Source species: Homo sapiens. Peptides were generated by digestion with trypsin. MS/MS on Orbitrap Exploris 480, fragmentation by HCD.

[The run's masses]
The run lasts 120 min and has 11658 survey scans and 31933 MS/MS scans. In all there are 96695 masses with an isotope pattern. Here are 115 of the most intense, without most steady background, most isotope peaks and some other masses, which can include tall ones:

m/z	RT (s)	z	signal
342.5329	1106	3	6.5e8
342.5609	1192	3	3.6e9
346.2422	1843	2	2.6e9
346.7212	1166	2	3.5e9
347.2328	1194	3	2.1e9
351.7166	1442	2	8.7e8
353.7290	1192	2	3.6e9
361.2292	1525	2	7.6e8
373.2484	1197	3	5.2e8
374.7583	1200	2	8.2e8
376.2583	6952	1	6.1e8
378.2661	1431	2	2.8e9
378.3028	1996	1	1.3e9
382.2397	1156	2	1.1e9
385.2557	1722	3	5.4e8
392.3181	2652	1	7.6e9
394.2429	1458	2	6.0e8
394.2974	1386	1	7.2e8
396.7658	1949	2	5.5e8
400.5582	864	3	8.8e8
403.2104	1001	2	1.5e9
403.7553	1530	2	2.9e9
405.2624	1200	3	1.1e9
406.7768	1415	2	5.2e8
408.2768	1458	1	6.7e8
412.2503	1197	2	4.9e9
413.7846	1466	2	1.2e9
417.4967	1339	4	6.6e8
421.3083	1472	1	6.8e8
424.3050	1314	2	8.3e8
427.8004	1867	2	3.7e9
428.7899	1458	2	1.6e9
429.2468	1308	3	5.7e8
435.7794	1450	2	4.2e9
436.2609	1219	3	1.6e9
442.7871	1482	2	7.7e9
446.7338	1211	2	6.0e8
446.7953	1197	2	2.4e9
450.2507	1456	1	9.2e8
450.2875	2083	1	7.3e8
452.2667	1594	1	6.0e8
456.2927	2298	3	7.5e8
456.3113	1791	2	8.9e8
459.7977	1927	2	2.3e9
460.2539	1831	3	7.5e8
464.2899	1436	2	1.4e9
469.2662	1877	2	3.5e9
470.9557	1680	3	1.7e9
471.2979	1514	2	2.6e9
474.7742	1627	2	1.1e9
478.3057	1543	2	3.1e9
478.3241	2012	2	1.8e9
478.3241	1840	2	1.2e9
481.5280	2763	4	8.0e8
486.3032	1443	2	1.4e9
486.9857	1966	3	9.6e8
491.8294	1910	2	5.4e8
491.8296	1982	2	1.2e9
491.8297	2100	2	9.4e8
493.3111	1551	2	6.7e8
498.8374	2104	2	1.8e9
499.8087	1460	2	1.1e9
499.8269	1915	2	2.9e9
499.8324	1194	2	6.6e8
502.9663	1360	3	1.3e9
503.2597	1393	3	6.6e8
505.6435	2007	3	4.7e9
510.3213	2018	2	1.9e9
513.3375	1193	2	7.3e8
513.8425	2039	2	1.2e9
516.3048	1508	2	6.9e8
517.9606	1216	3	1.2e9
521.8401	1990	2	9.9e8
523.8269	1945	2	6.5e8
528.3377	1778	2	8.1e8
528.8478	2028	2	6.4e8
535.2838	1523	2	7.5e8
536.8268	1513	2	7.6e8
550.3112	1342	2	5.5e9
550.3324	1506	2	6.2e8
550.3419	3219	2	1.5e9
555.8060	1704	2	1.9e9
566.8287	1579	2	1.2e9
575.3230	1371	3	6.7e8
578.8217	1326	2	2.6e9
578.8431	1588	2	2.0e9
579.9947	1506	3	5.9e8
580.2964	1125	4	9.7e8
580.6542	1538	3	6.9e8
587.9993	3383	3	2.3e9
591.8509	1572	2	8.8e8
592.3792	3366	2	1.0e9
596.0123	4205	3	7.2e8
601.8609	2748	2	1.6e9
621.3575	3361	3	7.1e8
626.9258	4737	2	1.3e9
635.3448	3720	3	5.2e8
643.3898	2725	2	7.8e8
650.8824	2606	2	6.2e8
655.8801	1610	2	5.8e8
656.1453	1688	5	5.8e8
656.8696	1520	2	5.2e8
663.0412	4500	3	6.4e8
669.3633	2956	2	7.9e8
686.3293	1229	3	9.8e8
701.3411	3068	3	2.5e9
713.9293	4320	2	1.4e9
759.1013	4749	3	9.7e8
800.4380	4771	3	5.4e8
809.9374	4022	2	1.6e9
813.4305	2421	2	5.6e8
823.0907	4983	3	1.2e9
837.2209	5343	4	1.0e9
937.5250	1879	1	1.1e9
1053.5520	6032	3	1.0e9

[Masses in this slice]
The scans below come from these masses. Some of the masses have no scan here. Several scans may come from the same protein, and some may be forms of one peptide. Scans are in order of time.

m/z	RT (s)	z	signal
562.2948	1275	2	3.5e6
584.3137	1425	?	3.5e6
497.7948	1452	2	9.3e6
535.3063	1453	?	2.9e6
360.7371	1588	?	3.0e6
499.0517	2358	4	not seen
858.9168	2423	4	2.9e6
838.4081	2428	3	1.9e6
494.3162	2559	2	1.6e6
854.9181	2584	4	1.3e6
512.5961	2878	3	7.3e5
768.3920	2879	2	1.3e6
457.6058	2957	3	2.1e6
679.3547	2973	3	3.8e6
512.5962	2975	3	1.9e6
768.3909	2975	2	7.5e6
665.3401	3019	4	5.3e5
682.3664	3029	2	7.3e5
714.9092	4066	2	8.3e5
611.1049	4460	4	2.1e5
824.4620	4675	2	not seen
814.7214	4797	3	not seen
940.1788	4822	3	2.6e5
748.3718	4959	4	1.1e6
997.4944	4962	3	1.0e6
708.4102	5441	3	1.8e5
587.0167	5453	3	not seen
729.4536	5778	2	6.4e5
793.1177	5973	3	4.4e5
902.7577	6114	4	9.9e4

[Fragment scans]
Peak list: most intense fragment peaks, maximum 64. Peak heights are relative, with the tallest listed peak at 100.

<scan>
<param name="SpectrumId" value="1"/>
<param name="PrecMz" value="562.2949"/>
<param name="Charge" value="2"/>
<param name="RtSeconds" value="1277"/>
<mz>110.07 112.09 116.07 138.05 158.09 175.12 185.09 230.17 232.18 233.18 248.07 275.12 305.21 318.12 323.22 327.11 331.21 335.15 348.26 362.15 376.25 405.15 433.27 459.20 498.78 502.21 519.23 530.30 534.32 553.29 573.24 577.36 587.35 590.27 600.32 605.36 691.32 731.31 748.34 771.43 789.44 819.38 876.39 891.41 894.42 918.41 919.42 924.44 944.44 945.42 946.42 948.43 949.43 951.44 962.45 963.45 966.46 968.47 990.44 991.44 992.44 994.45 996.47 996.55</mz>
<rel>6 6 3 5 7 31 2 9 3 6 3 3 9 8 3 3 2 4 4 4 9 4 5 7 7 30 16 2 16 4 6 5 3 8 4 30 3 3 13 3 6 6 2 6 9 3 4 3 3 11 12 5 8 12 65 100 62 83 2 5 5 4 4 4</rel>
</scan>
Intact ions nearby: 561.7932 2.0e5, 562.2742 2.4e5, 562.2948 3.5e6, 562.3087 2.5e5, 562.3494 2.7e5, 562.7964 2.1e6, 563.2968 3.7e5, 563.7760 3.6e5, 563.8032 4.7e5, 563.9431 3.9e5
Peptide matches:
1. (tmtpro)-AGTAPSC(cam)R, 0.99
Fragment assignments: y1 175.12; y2 335.15; y4 519.23; y5 590.27; y6 691.32; y7 748.34; b1 376.25; b2 433.27; b3 534.32; b4 605.36; b6 789.44; y1-NH3 158.09; y2-NH3 318.12; y3-NH3 405.15; y4-NH3 502.21; y5-NH3 573.24; y7-NH3 731.31; b4-H2O 587.35; b6-H2O 771.43; a1 348.26; a4 577.36; p-H2O++ 553.29; imm. R-NH3 112.09; intact tag 305.21

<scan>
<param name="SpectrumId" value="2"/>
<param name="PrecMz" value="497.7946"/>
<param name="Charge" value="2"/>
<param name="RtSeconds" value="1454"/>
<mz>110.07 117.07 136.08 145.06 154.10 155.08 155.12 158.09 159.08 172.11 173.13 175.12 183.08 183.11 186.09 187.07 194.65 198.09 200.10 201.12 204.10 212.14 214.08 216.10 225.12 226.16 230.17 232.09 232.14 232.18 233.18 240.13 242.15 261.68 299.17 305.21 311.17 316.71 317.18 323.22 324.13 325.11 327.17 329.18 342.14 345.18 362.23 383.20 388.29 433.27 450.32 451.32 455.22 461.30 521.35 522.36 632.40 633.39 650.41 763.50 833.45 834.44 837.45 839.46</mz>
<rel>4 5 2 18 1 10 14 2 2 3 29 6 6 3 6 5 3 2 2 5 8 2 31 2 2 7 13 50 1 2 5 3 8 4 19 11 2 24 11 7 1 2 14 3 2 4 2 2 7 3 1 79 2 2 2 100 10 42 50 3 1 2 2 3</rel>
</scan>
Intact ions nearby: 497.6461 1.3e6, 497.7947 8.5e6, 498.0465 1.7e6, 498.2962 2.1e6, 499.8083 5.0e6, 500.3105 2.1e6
Peptide matches:
1. SGSIQAK(tmtpro), 0.98
Fragment assignments: y1 451.32; y2 522.36; y3 650.41; y4 763.50; b2 145.06; b3 232.09; b4 345.18; y3-H2O 632.40; y3-NH3 633.39; b3-H2O 214.08; b4-H2O 327.17; b5-H2O 455.22; a2 117.07; a3 204.10; a4 317.18; int(QA-CO) 172.11; int(SI-CO) 173.13; int(SI-H2O) 183.11; int(QA) 200.10; int(SI) 201.12; int(IQ) 242.15; int(SIQ-H2O) 311.17; int(SIQ) 329.18; intact tag 305.21

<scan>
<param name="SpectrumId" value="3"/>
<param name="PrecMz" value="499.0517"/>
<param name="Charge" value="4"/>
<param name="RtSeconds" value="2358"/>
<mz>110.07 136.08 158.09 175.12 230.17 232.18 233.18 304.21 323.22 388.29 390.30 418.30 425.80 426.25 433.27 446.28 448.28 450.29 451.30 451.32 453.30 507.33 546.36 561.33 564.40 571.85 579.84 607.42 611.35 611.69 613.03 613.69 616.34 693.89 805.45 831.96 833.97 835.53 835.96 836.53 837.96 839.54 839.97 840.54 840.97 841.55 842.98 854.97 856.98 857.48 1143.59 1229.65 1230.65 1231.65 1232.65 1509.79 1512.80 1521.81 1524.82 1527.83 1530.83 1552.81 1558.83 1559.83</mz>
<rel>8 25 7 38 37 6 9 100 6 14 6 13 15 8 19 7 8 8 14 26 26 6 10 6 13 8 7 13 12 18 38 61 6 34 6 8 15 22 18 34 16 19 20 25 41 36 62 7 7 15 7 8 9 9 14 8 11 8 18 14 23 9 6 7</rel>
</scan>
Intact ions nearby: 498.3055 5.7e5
Peptide matches:
1. (tmtpro)-IK(tmtpro)YEEDK(tmtpro)R, 0.99
Fragment assignments: y1 175.12; y2 607.42; y2++ 304.21; y4++ 426.25; y6 1143.59; b1 418.30; b2++ 425.80; b3++ 507.33; b4++ 571.85; b6++ 693.89; y1-NH3 158.09; a1 390.30; imm. Y 136.08

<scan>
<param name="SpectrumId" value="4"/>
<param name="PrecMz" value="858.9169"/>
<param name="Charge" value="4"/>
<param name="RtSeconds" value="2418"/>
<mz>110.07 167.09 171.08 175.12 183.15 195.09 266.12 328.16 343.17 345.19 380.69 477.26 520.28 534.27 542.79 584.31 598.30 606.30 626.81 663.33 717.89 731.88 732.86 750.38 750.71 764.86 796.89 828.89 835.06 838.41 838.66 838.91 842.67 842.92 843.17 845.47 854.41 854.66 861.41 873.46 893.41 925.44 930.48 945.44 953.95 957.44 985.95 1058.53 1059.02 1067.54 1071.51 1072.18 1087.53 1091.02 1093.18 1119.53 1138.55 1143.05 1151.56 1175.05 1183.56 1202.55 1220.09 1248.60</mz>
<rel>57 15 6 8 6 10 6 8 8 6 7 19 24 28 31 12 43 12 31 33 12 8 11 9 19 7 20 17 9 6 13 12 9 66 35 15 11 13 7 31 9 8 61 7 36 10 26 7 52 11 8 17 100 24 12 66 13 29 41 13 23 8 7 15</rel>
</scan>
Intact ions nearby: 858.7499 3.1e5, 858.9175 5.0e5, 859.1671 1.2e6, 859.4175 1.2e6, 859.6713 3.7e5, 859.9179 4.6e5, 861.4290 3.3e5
Peptide matches:
1. (tmtpro)-GDEGPIGHQGPIGQEGAP(ox)GRP(ox)GSP(ox)GLP(ox)GM(ox)P(ox)GR, 0.70
Fragment assignments: y1 175.12; y3 345.19; y9 945.44; y12 1202.55; y15++ 764.86; y17++ 828.89; y18++ 893.41; y19++ 957.44; y20++ 985.95; y22++ 1091.02; y23++ 1119.53; y24++ 1183.56; y25+++ 835.06; b2 477.26; b3 606.30; b4 663.33; b6 873.46; b7 930.48; b8 1067.54; b8++ 534.27; b9++ 598.30; b10++ 626.81; b12++ 731.88; y3-NH3 328.16; y12-CH4SO 1138.55; y15-CH4SO++ 732.86; y17-CH4SO++ 796.89; y18-CH4SO++ 861.41; y19-CH4SO++ 925.44; y20-CH4SO++ 953.95; y22-CH4SO++ 1059.02; y23-CH4SO++ 1087.53; y24-CH4SO++ 1151.56; y24-NH3++ 1175.05; a6 845.47; p-CH4SO++++ 842.92; p-H2O++++ 854.41; p-NH3++++ 854.66; int(GH-CO) 167.09; int(P(ox)G) 171.08; int(GH) 195.09; int(HQ) 266.12; imm. H 110.07; p-CH4SO++++ iso1 843.17

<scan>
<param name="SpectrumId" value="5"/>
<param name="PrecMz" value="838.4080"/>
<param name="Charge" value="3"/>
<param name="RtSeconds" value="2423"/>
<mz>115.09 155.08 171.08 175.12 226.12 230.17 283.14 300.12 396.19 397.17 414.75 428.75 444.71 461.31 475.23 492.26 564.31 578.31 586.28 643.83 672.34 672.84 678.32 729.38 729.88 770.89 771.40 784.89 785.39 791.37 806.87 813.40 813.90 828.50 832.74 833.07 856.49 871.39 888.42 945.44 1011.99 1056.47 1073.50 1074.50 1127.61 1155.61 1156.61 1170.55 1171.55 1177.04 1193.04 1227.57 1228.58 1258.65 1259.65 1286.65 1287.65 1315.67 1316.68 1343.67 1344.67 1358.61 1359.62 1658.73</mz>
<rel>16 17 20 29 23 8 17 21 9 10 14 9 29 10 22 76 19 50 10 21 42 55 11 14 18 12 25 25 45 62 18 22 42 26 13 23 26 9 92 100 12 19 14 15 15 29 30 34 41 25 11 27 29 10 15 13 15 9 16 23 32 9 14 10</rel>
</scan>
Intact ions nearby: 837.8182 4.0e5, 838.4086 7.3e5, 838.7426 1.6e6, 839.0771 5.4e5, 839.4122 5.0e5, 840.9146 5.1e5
Peptide matches:
1. (tmtpro)-RGPP(ox)GAP(ox)GEMGPQGPP(ox)GEP(ox)GFR, 0.70
Fragment assignments: y1 175.12; y4 492.26; y6 678.32; y7 791.37; y7++ 396.19; y8 888.42; y8++ 444.71; y9 945.44; y10 1073.50; y11 1170.55; y12 1227.57; y13 1358.61; b1 461.31; b6 856.49; b6++ 428.75; b9 1155.61; b9++ 578.31; b10 1286.65; b10++ 643.83; b11 1343.67; b11++ 672.34; b13++ 784.89; b14++ 813.40; y4-NH3 475.23; y8-NH3 871.39; y10-NH3 1056.47; a6 828.50; a9 1127.61; a10 1258.65; a11 1315.67; p-NH3+++ 832.74; int(GP) 155.08; int(P(ox)G) 171.08; int(PQ) 226.12; int(GPQ) 283.14; int(P(ox)GE) 300.12; int(PP(ox)GE) 397.17; b11++ iso1 672.84; b13++ iso1 785.39; b14++ iso1 813.90; p-NH3+++ iso1 833.07; y10 iso1 1074.50; b9 iso1 1156.61; y11 iso1 1171.55; y12 iso1 1228.58; a10 iso1 1259.65; b10 iso1 1287.65; b11 iso1 1344.67; y13 iso1 1359.62

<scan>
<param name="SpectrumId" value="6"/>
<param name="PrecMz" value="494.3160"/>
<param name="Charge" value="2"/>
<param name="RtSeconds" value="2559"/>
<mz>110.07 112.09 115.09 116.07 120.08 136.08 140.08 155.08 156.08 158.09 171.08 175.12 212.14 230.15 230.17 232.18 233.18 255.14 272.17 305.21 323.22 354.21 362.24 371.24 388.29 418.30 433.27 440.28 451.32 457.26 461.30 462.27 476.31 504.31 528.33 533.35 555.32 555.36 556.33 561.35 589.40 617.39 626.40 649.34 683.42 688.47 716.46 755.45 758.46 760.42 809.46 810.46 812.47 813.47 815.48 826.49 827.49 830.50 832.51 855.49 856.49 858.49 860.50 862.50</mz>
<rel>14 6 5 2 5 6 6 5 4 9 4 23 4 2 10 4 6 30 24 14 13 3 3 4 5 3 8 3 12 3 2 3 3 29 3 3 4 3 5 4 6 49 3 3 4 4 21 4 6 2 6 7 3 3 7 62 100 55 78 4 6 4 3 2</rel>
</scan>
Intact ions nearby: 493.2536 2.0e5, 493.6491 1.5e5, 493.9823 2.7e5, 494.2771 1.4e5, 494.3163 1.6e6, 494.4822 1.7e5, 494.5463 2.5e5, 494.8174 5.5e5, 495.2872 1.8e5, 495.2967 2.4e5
Peptide matches:
1. (tmtpro)-GAALVPR, 0.99
Fragment assignments: y1 175.12; y2 272.17; y3 371.24; y5 555.36; y6 626.40; b1 362.24; b2 433.27; b3 504.31; b4 617.39; b5 716.46; y1-NH3 158.09; y2-NH3 255.14; y3-NH3 354.21; a3 476.31; a4 589.40; a5 688.47; imm. R-NH3 112.09; intact tag 305.21

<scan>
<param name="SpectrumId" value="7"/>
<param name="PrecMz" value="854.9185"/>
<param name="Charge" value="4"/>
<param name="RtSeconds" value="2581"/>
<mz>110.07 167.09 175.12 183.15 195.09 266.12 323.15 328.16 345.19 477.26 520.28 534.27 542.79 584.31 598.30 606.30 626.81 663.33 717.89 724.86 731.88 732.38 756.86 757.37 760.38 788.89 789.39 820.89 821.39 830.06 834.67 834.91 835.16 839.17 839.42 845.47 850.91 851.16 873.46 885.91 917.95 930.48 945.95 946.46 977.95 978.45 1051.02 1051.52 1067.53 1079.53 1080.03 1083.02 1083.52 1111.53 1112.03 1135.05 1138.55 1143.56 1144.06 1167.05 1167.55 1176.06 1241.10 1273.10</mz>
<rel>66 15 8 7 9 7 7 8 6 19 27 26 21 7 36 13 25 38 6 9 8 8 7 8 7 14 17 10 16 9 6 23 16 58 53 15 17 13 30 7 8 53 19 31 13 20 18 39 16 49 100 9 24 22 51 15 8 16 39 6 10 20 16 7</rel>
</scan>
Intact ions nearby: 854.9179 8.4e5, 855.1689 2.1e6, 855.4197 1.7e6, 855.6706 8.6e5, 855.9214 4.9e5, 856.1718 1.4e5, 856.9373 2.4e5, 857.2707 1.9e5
Peptide matches: unassigned

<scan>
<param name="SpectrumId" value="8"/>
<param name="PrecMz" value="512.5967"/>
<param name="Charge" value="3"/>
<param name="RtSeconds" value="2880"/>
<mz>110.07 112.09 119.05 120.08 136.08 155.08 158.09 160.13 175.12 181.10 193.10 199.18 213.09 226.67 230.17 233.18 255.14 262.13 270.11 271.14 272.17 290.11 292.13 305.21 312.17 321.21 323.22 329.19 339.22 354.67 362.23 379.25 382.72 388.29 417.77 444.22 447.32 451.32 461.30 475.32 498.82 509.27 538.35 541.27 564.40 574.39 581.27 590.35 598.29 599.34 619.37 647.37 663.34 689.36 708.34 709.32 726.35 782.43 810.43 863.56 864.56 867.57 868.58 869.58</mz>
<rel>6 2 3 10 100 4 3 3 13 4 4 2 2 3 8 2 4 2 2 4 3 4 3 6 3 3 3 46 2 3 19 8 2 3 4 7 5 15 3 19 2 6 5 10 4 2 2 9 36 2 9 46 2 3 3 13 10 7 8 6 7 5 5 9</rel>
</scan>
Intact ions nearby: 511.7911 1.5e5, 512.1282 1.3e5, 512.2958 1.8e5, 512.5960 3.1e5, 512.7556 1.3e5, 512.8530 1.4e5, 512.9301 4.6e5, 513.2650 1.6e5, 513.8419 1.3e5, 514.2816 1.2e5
Peptide matches:
1. (tmtpro)-GLDGYQGPDGPR, 0.99
Fragment assignments: y1 175.12; y2 272.17; y3 329.19; y4 444.22; y5 541.27; y5++ 271.14; y6 598.29; y7 726.35; b1 362.23; b2 475.32; b3 590.35; b4 647.37; b5 810.43; y1-NH3 158.09; y2-NH3 255.14; y3-NH3 312.17; y5-H2O++ 262.13; y6-NH3 581.27; y7-H2O 708.34; y7-NH3 709.32; y7-H2O++ 354.67; a2 447.32; a4 619.37; a5 782.43; int(GP) 155.08; int(PD) 213.09; int(GPD) 270.11; int(YQ) 292.13; imm. R-NH3 112.09; imm. Y 136.08; intact tag 305.21

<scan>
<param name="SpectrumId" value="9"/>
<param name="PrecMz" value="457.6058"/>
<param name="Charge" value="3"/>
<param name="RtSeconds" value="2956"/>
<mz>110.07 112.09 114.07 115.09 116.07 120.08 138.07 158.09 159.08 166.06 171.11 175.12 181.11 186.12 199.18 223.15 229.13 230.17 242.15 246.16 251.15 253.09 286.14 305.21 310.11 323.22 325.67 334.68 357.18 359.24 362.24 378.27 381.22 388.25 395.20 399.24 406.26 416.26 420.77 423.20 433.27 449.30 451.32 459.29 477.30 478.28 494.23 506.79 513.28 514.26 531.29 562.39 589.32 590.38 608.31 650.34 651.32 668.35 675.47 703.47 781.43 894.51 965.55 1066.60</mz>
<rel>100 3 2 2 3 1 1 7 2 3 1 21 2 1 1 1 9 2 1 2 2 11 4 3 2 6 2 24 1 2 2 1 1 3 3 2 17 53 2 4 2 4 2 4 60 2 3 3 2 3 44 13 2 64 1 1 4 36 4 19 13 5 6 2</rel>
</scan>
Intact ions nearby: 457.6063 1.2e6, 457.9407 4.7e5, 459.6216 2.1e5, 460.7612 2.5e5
Peptide matches:
1. (tmtpro)-TALIHDGLAR, 0.99
Fragment assignments: y1 175.12; y2 246.16; y3 359.24; y4 416.26; y5 531.29; y6 668.35; y6++ 334.68; y7 781.43; y8 894.51; y9 965.55; b1 406.26; b2 477.30; b3 590.38; b4 703.47; b5++ 420.77; b6++ 478.28; b7++ 506.79; y1-NH3 158.09; y2-NH3 229.13; y4-NH3 399.24; y5-H2O 513.28; y5-NH3 514.26; y6-H2O 650.34; y6-NH3 651.32; y6-H2O++ 325.67; b2-H2O 459.29; a1 378.27; a2 449.30; a3 562.39; a4 675.47; int(GL) 171.11; int(IH-CO) 223.15; int(GLA) 242.15; int(IH) 251.15; int(HD) 253.09; int(DGL) 286.14; int(HDG) 310.11; int(DGLA) 357.18; int(IHDG) 423.20; imm. H 110.07; imm. R-NH3 112.09; intact tag 305.21

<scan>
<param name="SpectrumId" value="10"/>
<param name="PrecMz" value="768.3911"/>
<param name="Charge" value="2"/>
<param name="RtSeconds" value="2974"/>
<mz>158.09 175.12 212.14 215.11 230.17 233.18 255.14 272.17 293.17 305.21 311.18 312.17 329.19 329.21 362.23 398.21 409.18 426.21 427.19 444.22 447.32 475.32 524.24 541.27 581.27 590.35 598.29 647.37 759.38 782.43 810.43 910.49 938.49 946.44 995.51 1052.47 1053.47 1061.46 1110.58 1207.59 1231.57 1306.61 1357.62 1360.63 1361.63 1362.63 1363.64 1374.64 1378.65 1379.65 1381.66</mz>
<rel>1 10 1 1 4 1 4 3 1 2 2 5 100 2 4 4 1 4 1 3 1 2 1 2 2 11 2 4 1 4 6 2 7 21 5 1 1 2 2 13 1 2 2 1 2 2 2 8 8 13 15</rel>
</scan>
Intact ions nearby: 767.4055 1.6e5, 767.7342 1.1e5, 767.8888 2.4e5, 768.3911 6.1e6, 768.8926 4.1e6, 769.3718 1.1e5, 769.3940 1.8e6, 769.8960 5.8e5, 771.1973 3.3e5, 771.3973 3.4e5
Same neutral mass as scan 8, in a different charge state, but 2 min later. The peaks in common include scan 8's b4, b5, y1, y2, y3, y4, y5 and y6.
Peptide matches:
1. (tmtpro)-GLDGYQGPDGPR, 0.99
Fragment assignments: y1 175.12; y2 272.17; y3 329.19; y4 444.22; y5 541.27; y6 598.29; y9 946.44; y10 1061.46; b1 362.23; b2 475.32; b3 590.35; b4 647.37; b5 810.43; b6 938.49; b7 995.51; b9 1207.59; y1-NH3 158.09; y2-NH3 255.14; y3-H2O 311.18; y3-NH3 312.17; y4-H2O 426.21; y4-NH3 427.19; y5-NH3 524.24; y6-NH3 581.27; a2 447.32; a5 782.43; a6 910.49; p-H2O++ 759.38; intact tag 305.21

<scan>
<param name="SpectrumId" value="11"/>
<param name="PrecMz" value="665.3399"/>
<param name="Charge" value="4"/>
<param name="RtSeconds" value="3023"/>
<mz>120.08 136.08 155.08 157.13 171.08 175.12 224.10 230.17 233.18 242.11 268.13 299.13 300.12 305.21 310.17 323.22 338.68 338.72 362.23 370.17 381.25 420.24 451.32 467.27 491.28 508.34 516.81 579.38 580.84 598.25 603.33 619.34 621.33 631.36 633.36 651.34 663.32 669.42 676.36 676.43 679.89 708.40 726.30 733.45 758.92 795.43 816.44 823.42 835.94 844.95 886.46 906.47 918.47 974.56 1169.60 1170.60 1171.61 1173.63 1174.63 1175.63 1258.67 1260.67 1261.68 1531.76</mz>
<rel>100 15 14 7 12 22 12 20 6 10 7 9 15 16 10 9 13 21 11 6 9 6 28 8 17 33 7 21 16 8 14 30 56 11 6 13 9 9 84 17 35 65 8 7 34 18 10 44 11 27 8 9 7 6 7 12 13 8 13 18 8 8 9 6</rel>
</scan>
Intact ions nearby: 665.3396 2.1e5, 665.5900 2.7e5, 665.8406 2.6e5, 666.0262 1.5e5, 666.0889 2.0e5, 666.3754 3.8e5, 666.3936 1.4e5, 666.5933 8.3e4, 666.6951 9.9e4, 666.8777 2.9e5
Peptide matches:
1. (tmtpro)-GEQGFM(ox)GN(deam)TGPTGAVGDRGPK(tmtpro), 0.98
Fragment assignments: y1 451.32; y4++ 381.25; y6++ 467.27; y7++ 516.81; y9++ 580.84; y10++ 631.36; y11++ 679.89; y12++ 708.40; y13++ 758.92; y14++ 816.44; y15++ 844.95; y16++ 918.47; b1 362.23; b2 491.28; b3 619.34; b4 676.36; b5 823.42; y15-H2O++ 835.94; y16-CH4SO++ 886.46; a5 795.43; int(GP) 155.08; imm. F 120.08; intact tag 305.21

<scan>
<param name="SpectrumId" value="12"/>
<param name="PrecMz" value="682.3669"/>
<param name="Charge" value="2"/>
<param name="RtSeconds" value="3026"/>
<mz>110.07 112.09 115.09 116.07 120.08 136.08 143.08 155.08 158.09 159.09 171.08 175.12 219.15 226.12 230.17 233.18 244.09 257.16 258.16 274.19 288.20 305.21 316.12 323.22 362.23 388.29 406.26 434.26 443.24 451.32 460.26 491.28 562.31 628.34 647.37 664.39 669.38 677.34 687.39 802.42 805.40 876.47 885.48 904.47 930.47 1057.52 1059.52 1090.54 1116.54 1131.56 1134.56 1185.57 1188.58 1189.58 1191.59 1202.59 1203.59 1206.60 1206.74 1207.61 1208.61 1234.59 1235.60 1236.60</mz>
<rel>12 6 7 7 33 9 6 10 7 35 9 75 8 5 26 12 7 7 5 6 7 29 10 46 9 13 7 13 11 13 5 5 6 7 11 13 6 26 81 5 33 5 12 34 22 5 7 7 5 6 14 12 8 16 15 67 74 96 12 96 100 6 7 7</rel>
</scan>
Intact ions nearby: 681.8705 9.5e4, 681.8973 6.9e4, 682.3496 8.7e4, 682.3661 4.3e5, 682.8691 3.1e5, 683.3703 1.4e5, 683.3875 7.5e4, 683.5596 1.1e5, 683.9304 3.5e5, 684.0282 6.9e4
Peptide matches:
1. (tmtpro)-EQDQVWVR, 0.99
Fragment assignments: y1 175.12; y2 274.19; y3 460.26; y5 687.39; y6 802.42; y7 930.47; b1 434.26; b2 562.31; b3 677.34; b4 805.40; b5 904.47; b6 1090.54; y1-NH3 158.09; y2-NH3 257.16; y3-NH3 443.24; a1 406.26; a5 876.47; imm. R-NH3 112.09; imm. W 159.09; intact tag 305.21

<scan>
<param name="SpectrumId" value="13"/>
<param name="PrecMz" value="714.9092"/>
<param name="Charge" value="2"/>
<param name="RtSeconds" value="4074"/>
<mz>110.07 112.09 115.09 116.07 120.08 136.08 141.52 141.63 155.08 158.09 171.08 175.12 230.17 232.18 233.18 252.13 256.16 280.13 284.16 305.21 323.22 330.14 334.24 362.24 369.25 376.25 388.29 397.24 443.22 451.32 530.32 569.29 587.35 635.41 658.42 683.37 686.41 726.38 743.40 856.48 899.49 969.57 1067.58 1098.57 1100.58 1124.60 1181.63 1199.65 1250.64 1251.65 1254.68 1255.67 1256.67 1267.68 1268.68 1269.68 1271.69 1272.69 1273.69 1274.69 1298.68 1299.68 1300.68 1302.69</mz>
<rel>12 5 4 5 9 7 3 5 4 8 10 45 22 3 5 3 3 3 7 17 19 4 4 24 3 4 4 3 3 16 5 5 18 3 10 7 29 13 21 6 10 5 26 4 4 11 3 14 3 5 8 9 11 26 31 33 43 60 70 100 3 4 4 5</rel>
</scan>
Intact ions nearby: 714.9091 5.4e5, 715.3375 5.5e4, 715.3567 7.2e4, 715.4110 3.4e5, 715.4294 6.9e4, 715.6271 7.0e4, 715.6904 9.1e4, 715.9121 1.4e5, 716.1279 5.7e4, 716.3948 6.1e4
Peptide matches:
1. (tmtpro)-GPAGVP(ox)GLLGDR, 0.75
Fragment assignments: y1 175.12; y7 743.40; y9 899.49; y11 1067.58; b1 362.24; b3 530.32; b4 587.35; b5 686.41; b7 856.48; b8 969.57; y1-NH3 158.09; y3-NH3 330.14; y4-NH3 443.22; y7-NH3 726.38; a1 334.24; a5 658.42; int(P(ox)GL) 284.16; int(P(ox)GLL) 397.24; int(P(ox)GLLGD) 569.29; imm. R-NH3 112.09; intact tag 305.21

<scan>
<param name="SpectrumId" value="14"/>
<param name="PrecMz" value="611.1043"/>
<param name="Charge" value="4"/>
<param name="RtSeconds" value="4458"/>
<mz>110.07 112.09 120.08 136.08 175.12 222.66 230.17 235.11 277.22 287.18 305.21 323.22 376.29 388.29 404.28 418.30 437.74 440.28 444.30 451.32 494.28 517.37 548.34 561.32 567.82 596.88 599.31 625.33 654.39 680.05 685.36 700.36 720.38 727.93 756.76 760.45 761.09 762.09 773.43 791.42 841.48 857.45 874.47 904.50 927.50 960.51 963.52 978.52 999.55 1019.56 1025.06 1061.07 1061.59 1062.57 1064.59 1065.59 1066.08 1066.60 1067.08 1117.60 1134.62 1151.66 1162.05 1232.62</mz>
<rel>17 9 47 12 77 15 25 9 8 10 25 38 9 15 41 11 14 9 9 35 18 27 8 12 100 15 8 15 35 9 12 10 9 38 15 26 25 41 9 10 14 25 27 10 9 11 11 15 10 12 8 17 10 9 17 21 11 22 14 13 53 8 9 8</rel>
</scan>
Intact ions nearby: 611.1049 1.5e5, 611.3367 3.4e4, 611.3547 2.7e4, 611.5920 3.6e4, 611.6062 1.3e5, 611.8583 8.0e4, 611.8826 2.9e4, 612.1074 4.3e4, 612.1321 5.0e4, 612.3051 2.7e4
Peptide matches:
1. (tmtpro)-VLAGDK(tmtpro)N(deam)FITAEELRR, 0.99
Fragment assignments: y1 175.12; y3 444.30; y3++ 222.66; y4++ 287.18; y6 773.43; y7 874.47; y7++ 437.74; y8++ 494.28; y9 1134.62; y9++ 567.82; y10++ 625.33; y11++ 841.48; y11+++ 561.32; y13++ 927.50; y15++ 1019.56; y15+++ 680.05; b1 404.28; b2 517.37; b5 760.45; b6++ 596.88; b7++ 654.39; b8++ 727.93; b13++ 999.55; y5-NH3 685.36; y7-NH3 857.45; y9-NH3 1117.60; y10-NH3 1232.62; a1 376.29; int(DK(tmtpro)) 548.34; int(GDK(tmtpro)N(deam)) 720.38; imm. R-NH3 112.09; imm. F 120.08; intact tag 305.21

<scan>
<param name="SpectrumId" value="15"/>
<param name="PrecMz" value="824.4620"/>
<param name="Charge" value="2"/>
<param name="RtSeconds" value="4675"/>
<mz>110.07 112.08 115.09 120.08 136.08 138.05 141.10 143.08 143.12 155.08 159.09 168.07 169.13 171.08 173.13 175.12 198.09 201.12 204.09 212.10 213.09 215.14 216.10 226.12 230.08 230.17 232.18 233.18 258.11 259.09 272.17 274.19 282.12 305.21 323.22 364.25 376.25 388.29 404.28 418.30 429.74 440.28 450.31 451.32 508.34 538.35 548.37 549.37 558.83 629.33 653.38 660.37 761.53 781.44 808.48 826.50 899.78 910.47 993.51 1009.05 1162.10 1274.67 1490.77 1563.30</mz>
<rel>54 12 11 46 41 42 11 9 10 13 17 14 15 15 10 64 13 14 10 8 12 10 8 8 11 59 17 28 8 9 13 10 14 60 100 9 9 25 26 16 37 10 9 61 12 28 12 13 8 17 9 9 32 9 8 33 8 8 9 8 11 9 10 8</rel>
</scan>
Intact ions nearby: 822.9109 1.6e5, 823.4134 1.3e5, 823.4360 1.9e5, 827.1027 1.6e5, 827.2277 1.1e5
Peptide matches: no confident match

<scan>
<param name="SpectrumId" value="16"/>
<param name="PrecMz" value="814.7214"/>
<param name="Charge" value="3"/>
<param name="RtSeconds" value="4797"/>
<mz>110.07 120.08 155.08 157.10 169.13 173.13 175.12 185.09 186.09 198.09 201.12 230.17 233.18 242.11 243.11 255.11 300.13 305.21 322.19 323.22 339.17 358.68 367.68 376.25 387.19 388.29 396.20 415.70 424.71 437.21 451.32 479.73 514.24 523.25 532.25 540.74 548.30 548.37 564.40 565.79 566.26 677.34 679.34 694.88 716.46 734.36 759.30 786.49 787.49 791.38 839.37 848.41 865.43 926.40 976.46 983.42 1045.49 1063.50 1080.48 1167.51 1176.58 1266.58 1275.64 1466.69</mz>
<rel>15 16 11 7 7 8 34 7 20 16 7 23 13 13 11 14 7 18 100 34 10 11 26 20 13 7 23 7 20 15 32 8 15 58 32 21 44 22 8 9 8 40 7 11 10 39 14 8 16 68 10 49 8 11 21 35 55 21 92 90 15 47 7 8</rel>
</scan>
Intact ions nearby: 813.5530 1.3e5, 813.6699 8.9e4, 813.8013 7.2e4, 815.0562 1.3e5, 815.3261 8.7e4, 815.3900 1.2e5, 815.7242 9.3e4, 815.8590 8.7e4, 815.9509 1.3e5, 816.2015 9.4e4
Peptide matches:
1. (tmtpro)-AGDEGGGQSLVSPGSC(cam)LEDFR, 0.99
Fragment assignments: y1 175.12; y2 322.19; y3 437.21; y4 566.26; y5 679.34; y6 839.37; y7 926.40; y8 983.42; y9 1080.48; y9++ 540.74; y10 1167.51; y11 1266.58; y13 1466.69; b1 376.25; b3 548.30; b4 677.34; b5 734.36; b6 791.38; b7 848.41; b8 976.46; b9 1063.50; b10 1176.58; b11 1275.64; b9-H2O 1045.49; int(PG) 155.08; int(SP-CO) 157.10; int(SL-CO) 173.13; int(SP) 185.09; int(GQ) 186.09; int(SL) 201.12; int(SPG) 242.11; int(GGQ) 243.11; int(GGGQ) 300.13; imm. F 120.08; intact tag 305.21

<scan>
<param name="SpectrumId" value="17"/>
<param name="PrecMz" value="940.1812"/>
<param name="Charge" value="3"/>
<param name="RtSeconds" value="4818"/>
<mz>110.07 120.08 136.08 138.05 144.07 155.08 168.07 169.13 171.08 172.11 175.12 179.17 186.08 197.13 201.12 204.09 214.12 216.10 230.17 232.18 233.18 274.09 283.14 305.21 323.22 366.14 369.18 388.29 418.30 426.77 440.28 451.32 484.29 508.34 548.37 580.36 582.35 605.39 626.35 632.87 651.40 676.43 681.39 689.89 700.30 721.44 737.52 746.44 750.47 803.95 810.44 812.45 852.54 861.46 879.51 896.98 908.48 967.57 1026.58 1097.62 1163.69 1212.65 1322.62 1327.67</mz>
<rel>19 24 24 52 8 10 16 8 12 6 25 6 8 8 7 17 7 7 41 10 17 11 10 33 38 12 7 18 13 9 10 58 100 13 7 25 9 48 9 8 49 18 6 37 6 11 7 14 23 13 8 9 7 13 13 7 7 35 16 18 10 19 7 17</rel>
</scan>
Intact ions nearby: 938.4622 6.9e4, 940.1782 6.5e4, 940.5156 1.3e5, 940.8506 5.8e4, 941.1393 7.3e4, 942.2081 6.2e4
Peptide matches:
1. (tmtpro)-K(tmtpro)DDPVTNLN(deam)N(deam)AFEVAEK(tmtpro), 0.99
Fragment assignments: y1 451.32; y2 580.36; y3 651.40; y4 750.47; y5 879.51; y6 1026.58; y7 1097.62; y8 1212.65; y9 1327.67; b1 737.52; b2 852.54; b2++ 426.77; b3 967.57; b3++ 484.29; b5 1163.69; b5++ 582.35; b6++ 632.87; b7++ 689.89; b8++ 746.44; b9++ 803.95; b10++ 861.46; b11++ 896.98; int(PV-CO) 169.13; int(PV) 197.13; int(VT) 201.12; int(TN) 216.10; imm. F 120.08; intact tag 305.21

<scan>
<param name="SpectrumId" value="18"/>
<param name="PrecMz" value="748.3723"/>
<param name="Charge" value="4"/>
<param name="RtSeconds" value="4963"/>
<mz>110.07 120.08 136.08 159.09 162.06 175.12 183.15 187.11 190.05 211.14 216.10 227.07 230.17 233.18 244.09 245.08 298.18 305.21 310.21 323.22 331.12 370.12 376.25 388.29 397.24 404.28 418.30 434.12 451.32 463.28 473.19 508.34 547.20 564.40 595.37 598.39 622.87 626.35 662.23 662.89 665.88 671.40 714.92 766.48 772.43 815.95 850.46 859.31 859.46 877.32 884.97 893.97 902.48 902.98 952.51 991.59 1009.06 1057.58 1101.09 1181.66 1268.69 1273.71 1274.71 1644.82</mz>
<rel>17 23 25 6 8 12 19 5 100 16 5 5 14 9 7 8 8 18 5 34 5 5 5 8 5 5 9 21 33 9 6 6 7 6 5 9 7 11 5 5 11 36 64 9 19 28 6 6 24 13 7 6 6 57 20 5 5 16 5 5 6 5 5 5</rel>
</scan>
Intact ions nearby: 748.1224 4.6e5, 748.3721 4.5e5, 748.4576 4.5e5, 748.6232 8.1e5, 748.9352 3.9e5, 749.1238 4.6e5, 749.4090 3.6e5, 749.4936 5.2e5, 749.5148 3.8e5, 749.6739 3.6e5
Peptide matches:
1. (ac)-M(ox)EDLDQSPLVSSSDSPPRPQPAFK(tmtpro), 0.99
Fragment assignments: y1 451.32; y2 598.39; y4 766.48; y6 991.59; y8++ 622.87; y9++ 671.40; y10++ 714.92; y11++ 772.43; y12++ 815.95; y13++ 859.46; y14++ 902.98; y15++ 952.51; y16++ 1009.06; y17++ 1057.58; y18++ 1101.09; b1 190.05; b3 434.12; b4 547.20; b5 662.23; b7 877.32; y9-NH3++ 662.89; y13-H2O++ 850.46; y14-H2O++ 893.97; b3-CH4SO 370.12; b7-H2O 859.31; a1 162.06; int(PL-CO) 183.15; int(VS) 187.11; int(PL) 211.14; int(QS) 216.10; int(ED-H2O) 227.07; int(DQ) 244.09; int(ED) 245.08; int(SPL) 298.18; int(PLV) 310.21; int(DQS) 331.12; int(SPLV) 397.24; int(EDLD) 473.19; imm. F 120.08; intact tag 305.21

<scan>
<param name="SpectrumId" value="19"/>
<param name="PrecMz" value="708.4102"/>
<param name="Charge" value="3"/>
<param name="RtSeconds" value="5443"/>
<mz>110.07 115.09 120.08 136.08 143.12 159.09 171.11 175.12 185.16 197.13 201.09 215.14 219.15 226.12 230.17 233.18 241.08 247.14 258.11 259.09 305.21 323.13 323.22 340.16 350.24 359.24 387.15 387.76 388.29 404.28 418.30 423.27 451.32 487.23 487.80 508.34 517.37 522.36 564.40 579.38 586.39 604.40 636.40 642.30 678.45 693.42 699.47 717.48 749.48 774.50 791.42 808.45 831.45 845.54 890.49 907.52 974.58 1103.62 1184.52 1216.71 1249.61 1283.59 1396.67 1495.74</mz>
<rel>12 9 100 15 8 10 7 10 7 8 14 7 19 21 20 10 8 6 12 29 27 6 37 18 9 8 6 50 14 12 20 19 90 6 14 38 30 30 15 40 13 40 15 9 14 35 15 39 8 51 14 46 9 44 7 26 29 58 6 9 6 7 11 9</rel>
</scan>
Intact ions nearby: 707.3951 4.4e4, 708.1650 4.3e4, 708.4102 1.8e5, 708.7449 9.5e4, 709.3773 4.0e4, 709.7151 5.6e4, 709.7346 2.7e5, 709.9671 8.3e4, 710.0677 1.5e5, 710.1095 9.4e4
Peptide matches:
1. (tmtpro)-LVSIGAEEIVDGNAK(tmtpro), 0.99
Fragment assignments: y1 451.32; y2 522.36; y3 636.40; y4 693.42; y5 808.45; y6 907.52; b1 418.30; b2 517.37; b3 604.40; b4 717.48; b5 774.50; b6 845.54; b7 974.58; b8 1103.62; b9 1216.71; y5-NH3 791.42; y6-NH3 890.49; b3-H2O 586.39; b4-H2O 699.47; int(IG-CO) 143.12; int(IG) 171.11; int(AE) 201.09; int(EE-H2O) 241.08; int(GAE) 258.11; int(EE) 259.09; int(GAEE) 387.15; intact tag 305.21

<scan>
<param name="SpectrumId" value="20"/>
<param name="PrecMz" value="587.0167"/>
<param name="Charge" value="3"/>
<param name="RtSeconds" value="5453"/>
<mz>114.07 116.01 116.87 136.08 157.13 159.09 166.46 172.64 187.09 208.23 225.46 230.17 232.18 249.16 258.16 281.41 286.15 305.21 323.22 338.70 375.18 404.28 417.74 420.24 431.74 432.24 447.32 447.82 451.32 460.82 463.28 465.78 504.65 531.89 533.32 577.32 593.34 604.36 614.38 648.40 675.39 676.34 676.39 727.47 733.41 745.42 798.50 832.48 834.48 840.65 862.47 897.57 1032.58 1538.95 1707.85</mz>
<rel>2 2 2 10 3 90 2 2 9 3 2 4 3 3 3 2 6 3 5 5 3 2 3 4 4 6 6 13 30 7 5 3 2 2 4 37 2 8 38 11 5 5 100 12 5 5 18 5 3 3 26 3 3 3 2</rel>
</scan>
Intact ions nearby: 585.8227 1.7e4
Peptide matches:
1. (tmtpro)-GTNVWVALYK(tmtpro), 0.99
Fragment assignments: y1 451.32; y2 614.38; y3 727.47; y4 798.50; y5 897.57; b2 463.28; b3 577.32; b4 676.39; b5 862.47; b7 1032.58; a4 648.40; a5 834.48; int(VW-CO) 258.16; int(VW) 286.15; imm. Y 136.08; imm. W 159.09; intact tag 305.21

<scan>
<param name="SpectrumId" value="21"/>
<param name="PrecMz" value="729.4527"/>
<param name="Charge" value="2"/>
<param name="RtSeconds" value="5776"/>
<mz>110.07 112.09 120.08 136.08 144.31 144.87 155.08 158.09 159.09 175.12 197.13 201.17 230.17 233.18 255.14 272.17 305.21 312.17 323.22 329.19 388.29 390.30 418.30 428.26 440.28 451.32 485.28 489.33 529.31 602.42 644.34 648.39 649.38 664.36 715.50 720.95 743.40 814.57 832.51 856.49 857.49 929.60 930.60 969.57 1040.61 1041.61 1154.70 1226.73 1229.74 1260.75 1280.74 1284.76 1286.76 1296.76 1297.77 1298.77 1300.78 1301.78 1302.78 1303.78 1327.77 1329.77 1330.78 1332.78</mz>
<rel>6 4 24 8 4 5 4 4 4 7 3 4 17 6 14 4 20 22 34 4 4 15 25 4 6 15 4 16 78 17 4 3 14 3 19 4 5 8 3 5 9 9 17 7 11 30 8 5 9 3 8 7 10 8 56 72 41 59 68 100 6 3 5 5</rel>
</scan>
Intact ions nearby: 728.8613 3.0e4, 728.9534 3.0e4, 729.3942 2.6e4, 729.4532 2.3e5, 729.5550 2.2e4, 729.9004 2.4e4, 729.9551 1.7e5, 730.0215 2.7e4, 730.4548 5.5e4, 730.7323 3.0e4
Peptide matches:
1. (tmtpro)-LALLVDTVGPR, 0.99
Fragment assignments: y1 175.12; y2 272.17; y3 329.19; y4 428.26; y5 529.31; y6 644.34; y7 743.40; y8 856.49; y9 969.57; y10 1040.61; b1 418.30; b2 489.33; b3 602.42; b4 715.50; b5 814.57; b6 929.60; y1-NH3 158.09; y2-NH3 255.14; y3-NH3 312.17; a1 390.30; p-NH3++ 720.95; imm. R-NH3 112.09; intact tag 305.21

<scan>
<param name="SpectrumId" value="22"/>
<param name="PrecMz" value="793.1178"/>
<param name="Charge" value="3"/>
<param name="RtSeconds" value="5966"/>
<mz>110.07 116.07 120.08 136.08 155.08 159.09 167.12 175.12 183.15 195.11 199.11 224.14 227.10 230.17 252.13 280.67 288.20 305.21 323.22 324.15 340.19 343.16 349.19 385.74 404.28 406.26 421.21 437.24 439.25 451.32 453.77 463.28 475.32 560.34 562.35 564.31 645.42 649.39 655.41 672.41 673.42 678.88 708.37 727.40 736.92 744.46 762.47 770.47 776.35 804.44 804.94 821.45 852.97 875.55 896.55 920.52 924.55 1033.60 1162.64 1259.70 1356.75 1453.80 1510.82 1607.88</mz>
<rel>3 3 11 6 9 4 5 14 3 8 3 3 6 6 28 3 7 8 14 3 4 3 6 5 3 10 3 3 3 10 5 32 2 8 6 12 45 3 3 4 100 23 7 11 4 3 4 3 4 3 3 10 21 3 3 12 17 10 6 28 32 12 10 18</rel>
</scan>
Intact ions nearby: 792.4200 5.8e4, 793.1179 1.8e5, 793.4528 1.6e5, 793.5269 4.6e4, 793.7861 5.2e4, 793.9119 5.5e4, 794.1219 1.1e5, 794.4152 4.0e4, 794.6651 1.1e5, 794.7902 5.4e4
Peptide matches:
1. (tmtpro)-TGPLPPGPPPEIVIYQELR, 0.99
Fragment assignments: y1 175.12; y2 288.20; y5 708.37; y6 821.45; y7 920.52; y8 1033.60; y9 1162.64; y10 1259.70; y11 1356.75; y11++ 678.88; y12 1453.80; y12++ 727.40; y13 1510.82; y14 1607.88; y14++ 804.44; y15++ 852.97; b1 406.26; b2 463.28; b3 560.34; b4 673.42; b5 770.47; b7 924.55; b4-H2O 655.41; a4 645.42; a7 896.55; int(GP) 155.08; int(PP-CO) 167.12; int(PP) 195.11; int(PE-CO) 199.11; int(PE) 227.10; int(PPG) 252.13; int(PPE) 324.15; int(PEI) 340.19; int(PPGP) 349.19; int(PPPE) 421.21; int(PPEI) 437.24; int(PEIV) 439.25; int(PPEIVI) 649.39; imm. Y 136.08; intact tag 305.21; y14++ iso1 804.94

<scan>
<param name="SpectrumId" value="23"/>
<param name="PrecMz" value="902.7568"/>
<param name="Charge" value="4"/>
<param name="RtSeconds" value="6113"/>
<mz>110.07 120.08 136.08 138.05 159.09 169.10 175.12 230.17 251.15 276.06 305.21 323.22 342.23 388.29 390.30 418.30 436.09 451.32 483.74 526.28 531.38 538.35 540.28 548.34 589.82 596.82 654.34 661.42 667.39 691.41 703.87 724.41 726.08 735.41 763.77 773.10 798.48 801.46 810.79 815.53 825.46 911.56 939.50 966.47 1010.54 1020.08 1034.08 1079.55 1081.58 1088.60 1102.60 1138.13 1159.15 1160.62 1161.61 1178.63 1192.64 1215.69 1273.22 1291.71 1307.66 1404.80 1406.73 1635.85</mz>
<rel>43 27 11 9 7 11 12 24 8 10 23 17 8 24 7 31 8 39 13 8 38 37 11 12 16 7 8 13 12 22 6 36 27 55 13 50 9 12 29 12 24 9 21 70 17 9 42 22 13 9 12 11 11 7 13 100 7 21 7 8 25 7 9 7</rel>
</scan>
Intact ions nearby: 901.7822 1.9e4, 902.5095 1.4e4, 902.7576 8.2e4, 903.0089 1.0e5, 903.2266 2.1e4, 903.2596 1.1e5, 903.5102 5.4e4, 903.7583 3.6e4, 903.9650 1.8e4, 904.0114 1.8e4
Peptide matches:
1. (tmtpro)-LIC(cam)C(cam)DILDVLDK(tmtpro)HLIPAANTGESK(tmtpro), 0.99
Fragment assignments: y1 451.32; y2 538.35; y3 667.39; y4 724.41; y5 825.46; y6 939.50; y7 1010.54; y8 1081.58; y9 1178.63; y9++ 589.82; y10 1291.71; y11 1404.80; b1 418.30; b2 531.38; b3 691.41; b5 966.47; b6 1079.55; b7 1192.64; b8 1307.66; b9 1406.73; b12++ 1034.08; b13++ 1102.60; b13+++ 735.41; b14++ 1159.15; b14+++ 773.10; b15++ 1215.69; b15+++ 810.79; y9-H2O 1160.62; y9-NH3 1161.61; a1 390.30; int(PA) 169.10; int(HL) 251.15; int(C(cam)D) 276.06; int(C(cam)C(cam)D) 436.09; int(DK(tmtpro)) 548.34; int(LDK(tmtpro)) 661.42; int(LDK(tmtpro)H) 798.48; imm. H 110.07; intact tag 305.21

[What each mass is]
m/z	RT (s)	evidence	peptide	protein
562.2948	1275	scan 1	(tmtpro)-AGTAPSC(cam)R	CORO7
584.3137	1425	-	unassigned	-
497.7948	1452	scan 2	SGSIQAK(tmtpro)	NEXN
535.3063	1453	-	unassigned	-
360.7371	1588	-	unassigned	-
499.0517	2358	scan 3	(tmtpro)-IK(tmtpro)YEEDK(tmtpro)R	NEXN
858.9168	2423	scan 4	(tmtpro)-GDEGPIGHQGPIGQEGAP(ox)GRP(ox)GSP(ox)GLP(ox)GM(ox)P(ox)GR (uncertain)	COL4A2, if the peptide is right
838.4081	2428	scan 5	(tmtpro)-RGPP(ox)GAP(ox)GEMGPQGPP(ox)GEP(ox)GFR (uncertain)	COL4A2, if the peptide is right
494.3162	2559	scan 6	(tmtpro)-GAALVPR	CORO7
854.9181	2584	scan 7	unassigned	-
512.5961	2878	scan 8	(tmtpro)-GLDGYQGPDGPR	COL4A2
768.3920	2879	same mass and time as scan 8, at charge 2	(tmtpro)-GLDGYQGPDGPR	COL4A2
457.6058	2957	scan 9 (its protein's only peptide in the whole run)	(tmtpro)-TALIHDGLAR	RPS12 (rests on one peptide)
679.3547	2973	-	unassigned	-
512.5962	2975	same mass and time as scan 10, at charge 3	(tmtpro)-GLDGYQGPDGPR	COL4A2
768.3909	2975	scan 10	(tmtpro)-GLDGYQGPDGPR	COL4A2
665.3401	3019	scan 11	(tmtpro)-GEQGFM(ox)GN(deam)TGPTGAVGDRGPK(tmtpro)	COL4A2
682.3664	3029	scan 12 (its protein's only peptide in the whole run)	(tmtpro)-EQDQVWVR	C1QTNF1 (rests on one peptide)
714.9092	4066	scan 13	(tmtpro)-GPAGVP(ox)GLLGDR (uncertain)	COL8A2, if the peptide is right
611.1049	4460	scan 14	(tmtpro)-VLAGDK(tmtpro)N(deam)FITAEELRR	ACTN4
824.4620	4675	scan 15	unassigned	-
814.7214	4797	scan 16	(tmtpro)-AGDEGGGQSLVSPGSC(cam)LEDFR	COL4A2
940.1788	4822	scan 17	(tmtpro)-K(tmtpro)DDPVTNLN(deam)N(deam)AFEVAEK(tmtpro)	ACTN4
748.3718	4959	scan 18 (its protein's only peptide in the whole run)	(ac)-M(ox)EDLDQSPLVSSSDSPPRPQPAFK(tmtpro)	RTN4 (rests on one peptide)
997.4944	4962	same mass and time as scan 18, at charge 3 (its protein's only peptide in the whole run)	(ac)-M(ox)EDLDQSPLVSSSDSPPRPQPAFK(tmtpro)	RTN4 (rests on one peptide)
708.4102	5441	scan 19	(tmtpro)-LVSIGAEEIVDGNAK(tmtpro)	ACTN4
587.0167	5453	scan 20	(tmtpro)-GTNVWVALYK(tmtpro)	COL8A2
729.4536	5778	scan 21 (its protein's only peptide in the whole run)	(tmtpro)-LALLVDTVGPR	CPQ (rests on one peptide)
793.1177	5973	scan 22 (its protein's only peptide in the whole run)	(tmtpro)-TGPLPPGPPPEIVIYQELR	PTGR1 (rests on one peptide)
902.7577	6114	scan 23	(tmtpro)-LIC(cam)C(cam)DILDVLDK(tmtpro)HLIPAANTGESK(tmtpro)	YWHAE

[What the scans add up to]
- Scans 1 and 6: 2 peptides of Coronin-7 (CORO7, P57737). These scans cover residues 28-35 and 311-317 of its 925 residues.
- Scans 2 and 3: 2 peptides of Nexilin (NEXN, Q0ZGT2). These scans cover residues 202-209 and 440-446 of its 675 residues.
- Scans 8, 10, 11 and 16: 3 peptides of Collagen alpha-2(IV) chain (COL4A2, P08572). These scans cover residues 323-334, 1350-1370 and 1631-1651 of its 1712 residues. Scans 4 and 5 may belong here too.
- Scans 14, 17 and 19: 3 peptides of Alpha-actinin-4 (ACTN4, O43707). These scans cover residues 126-140, 217-233 and 854-869 of its 911 residues.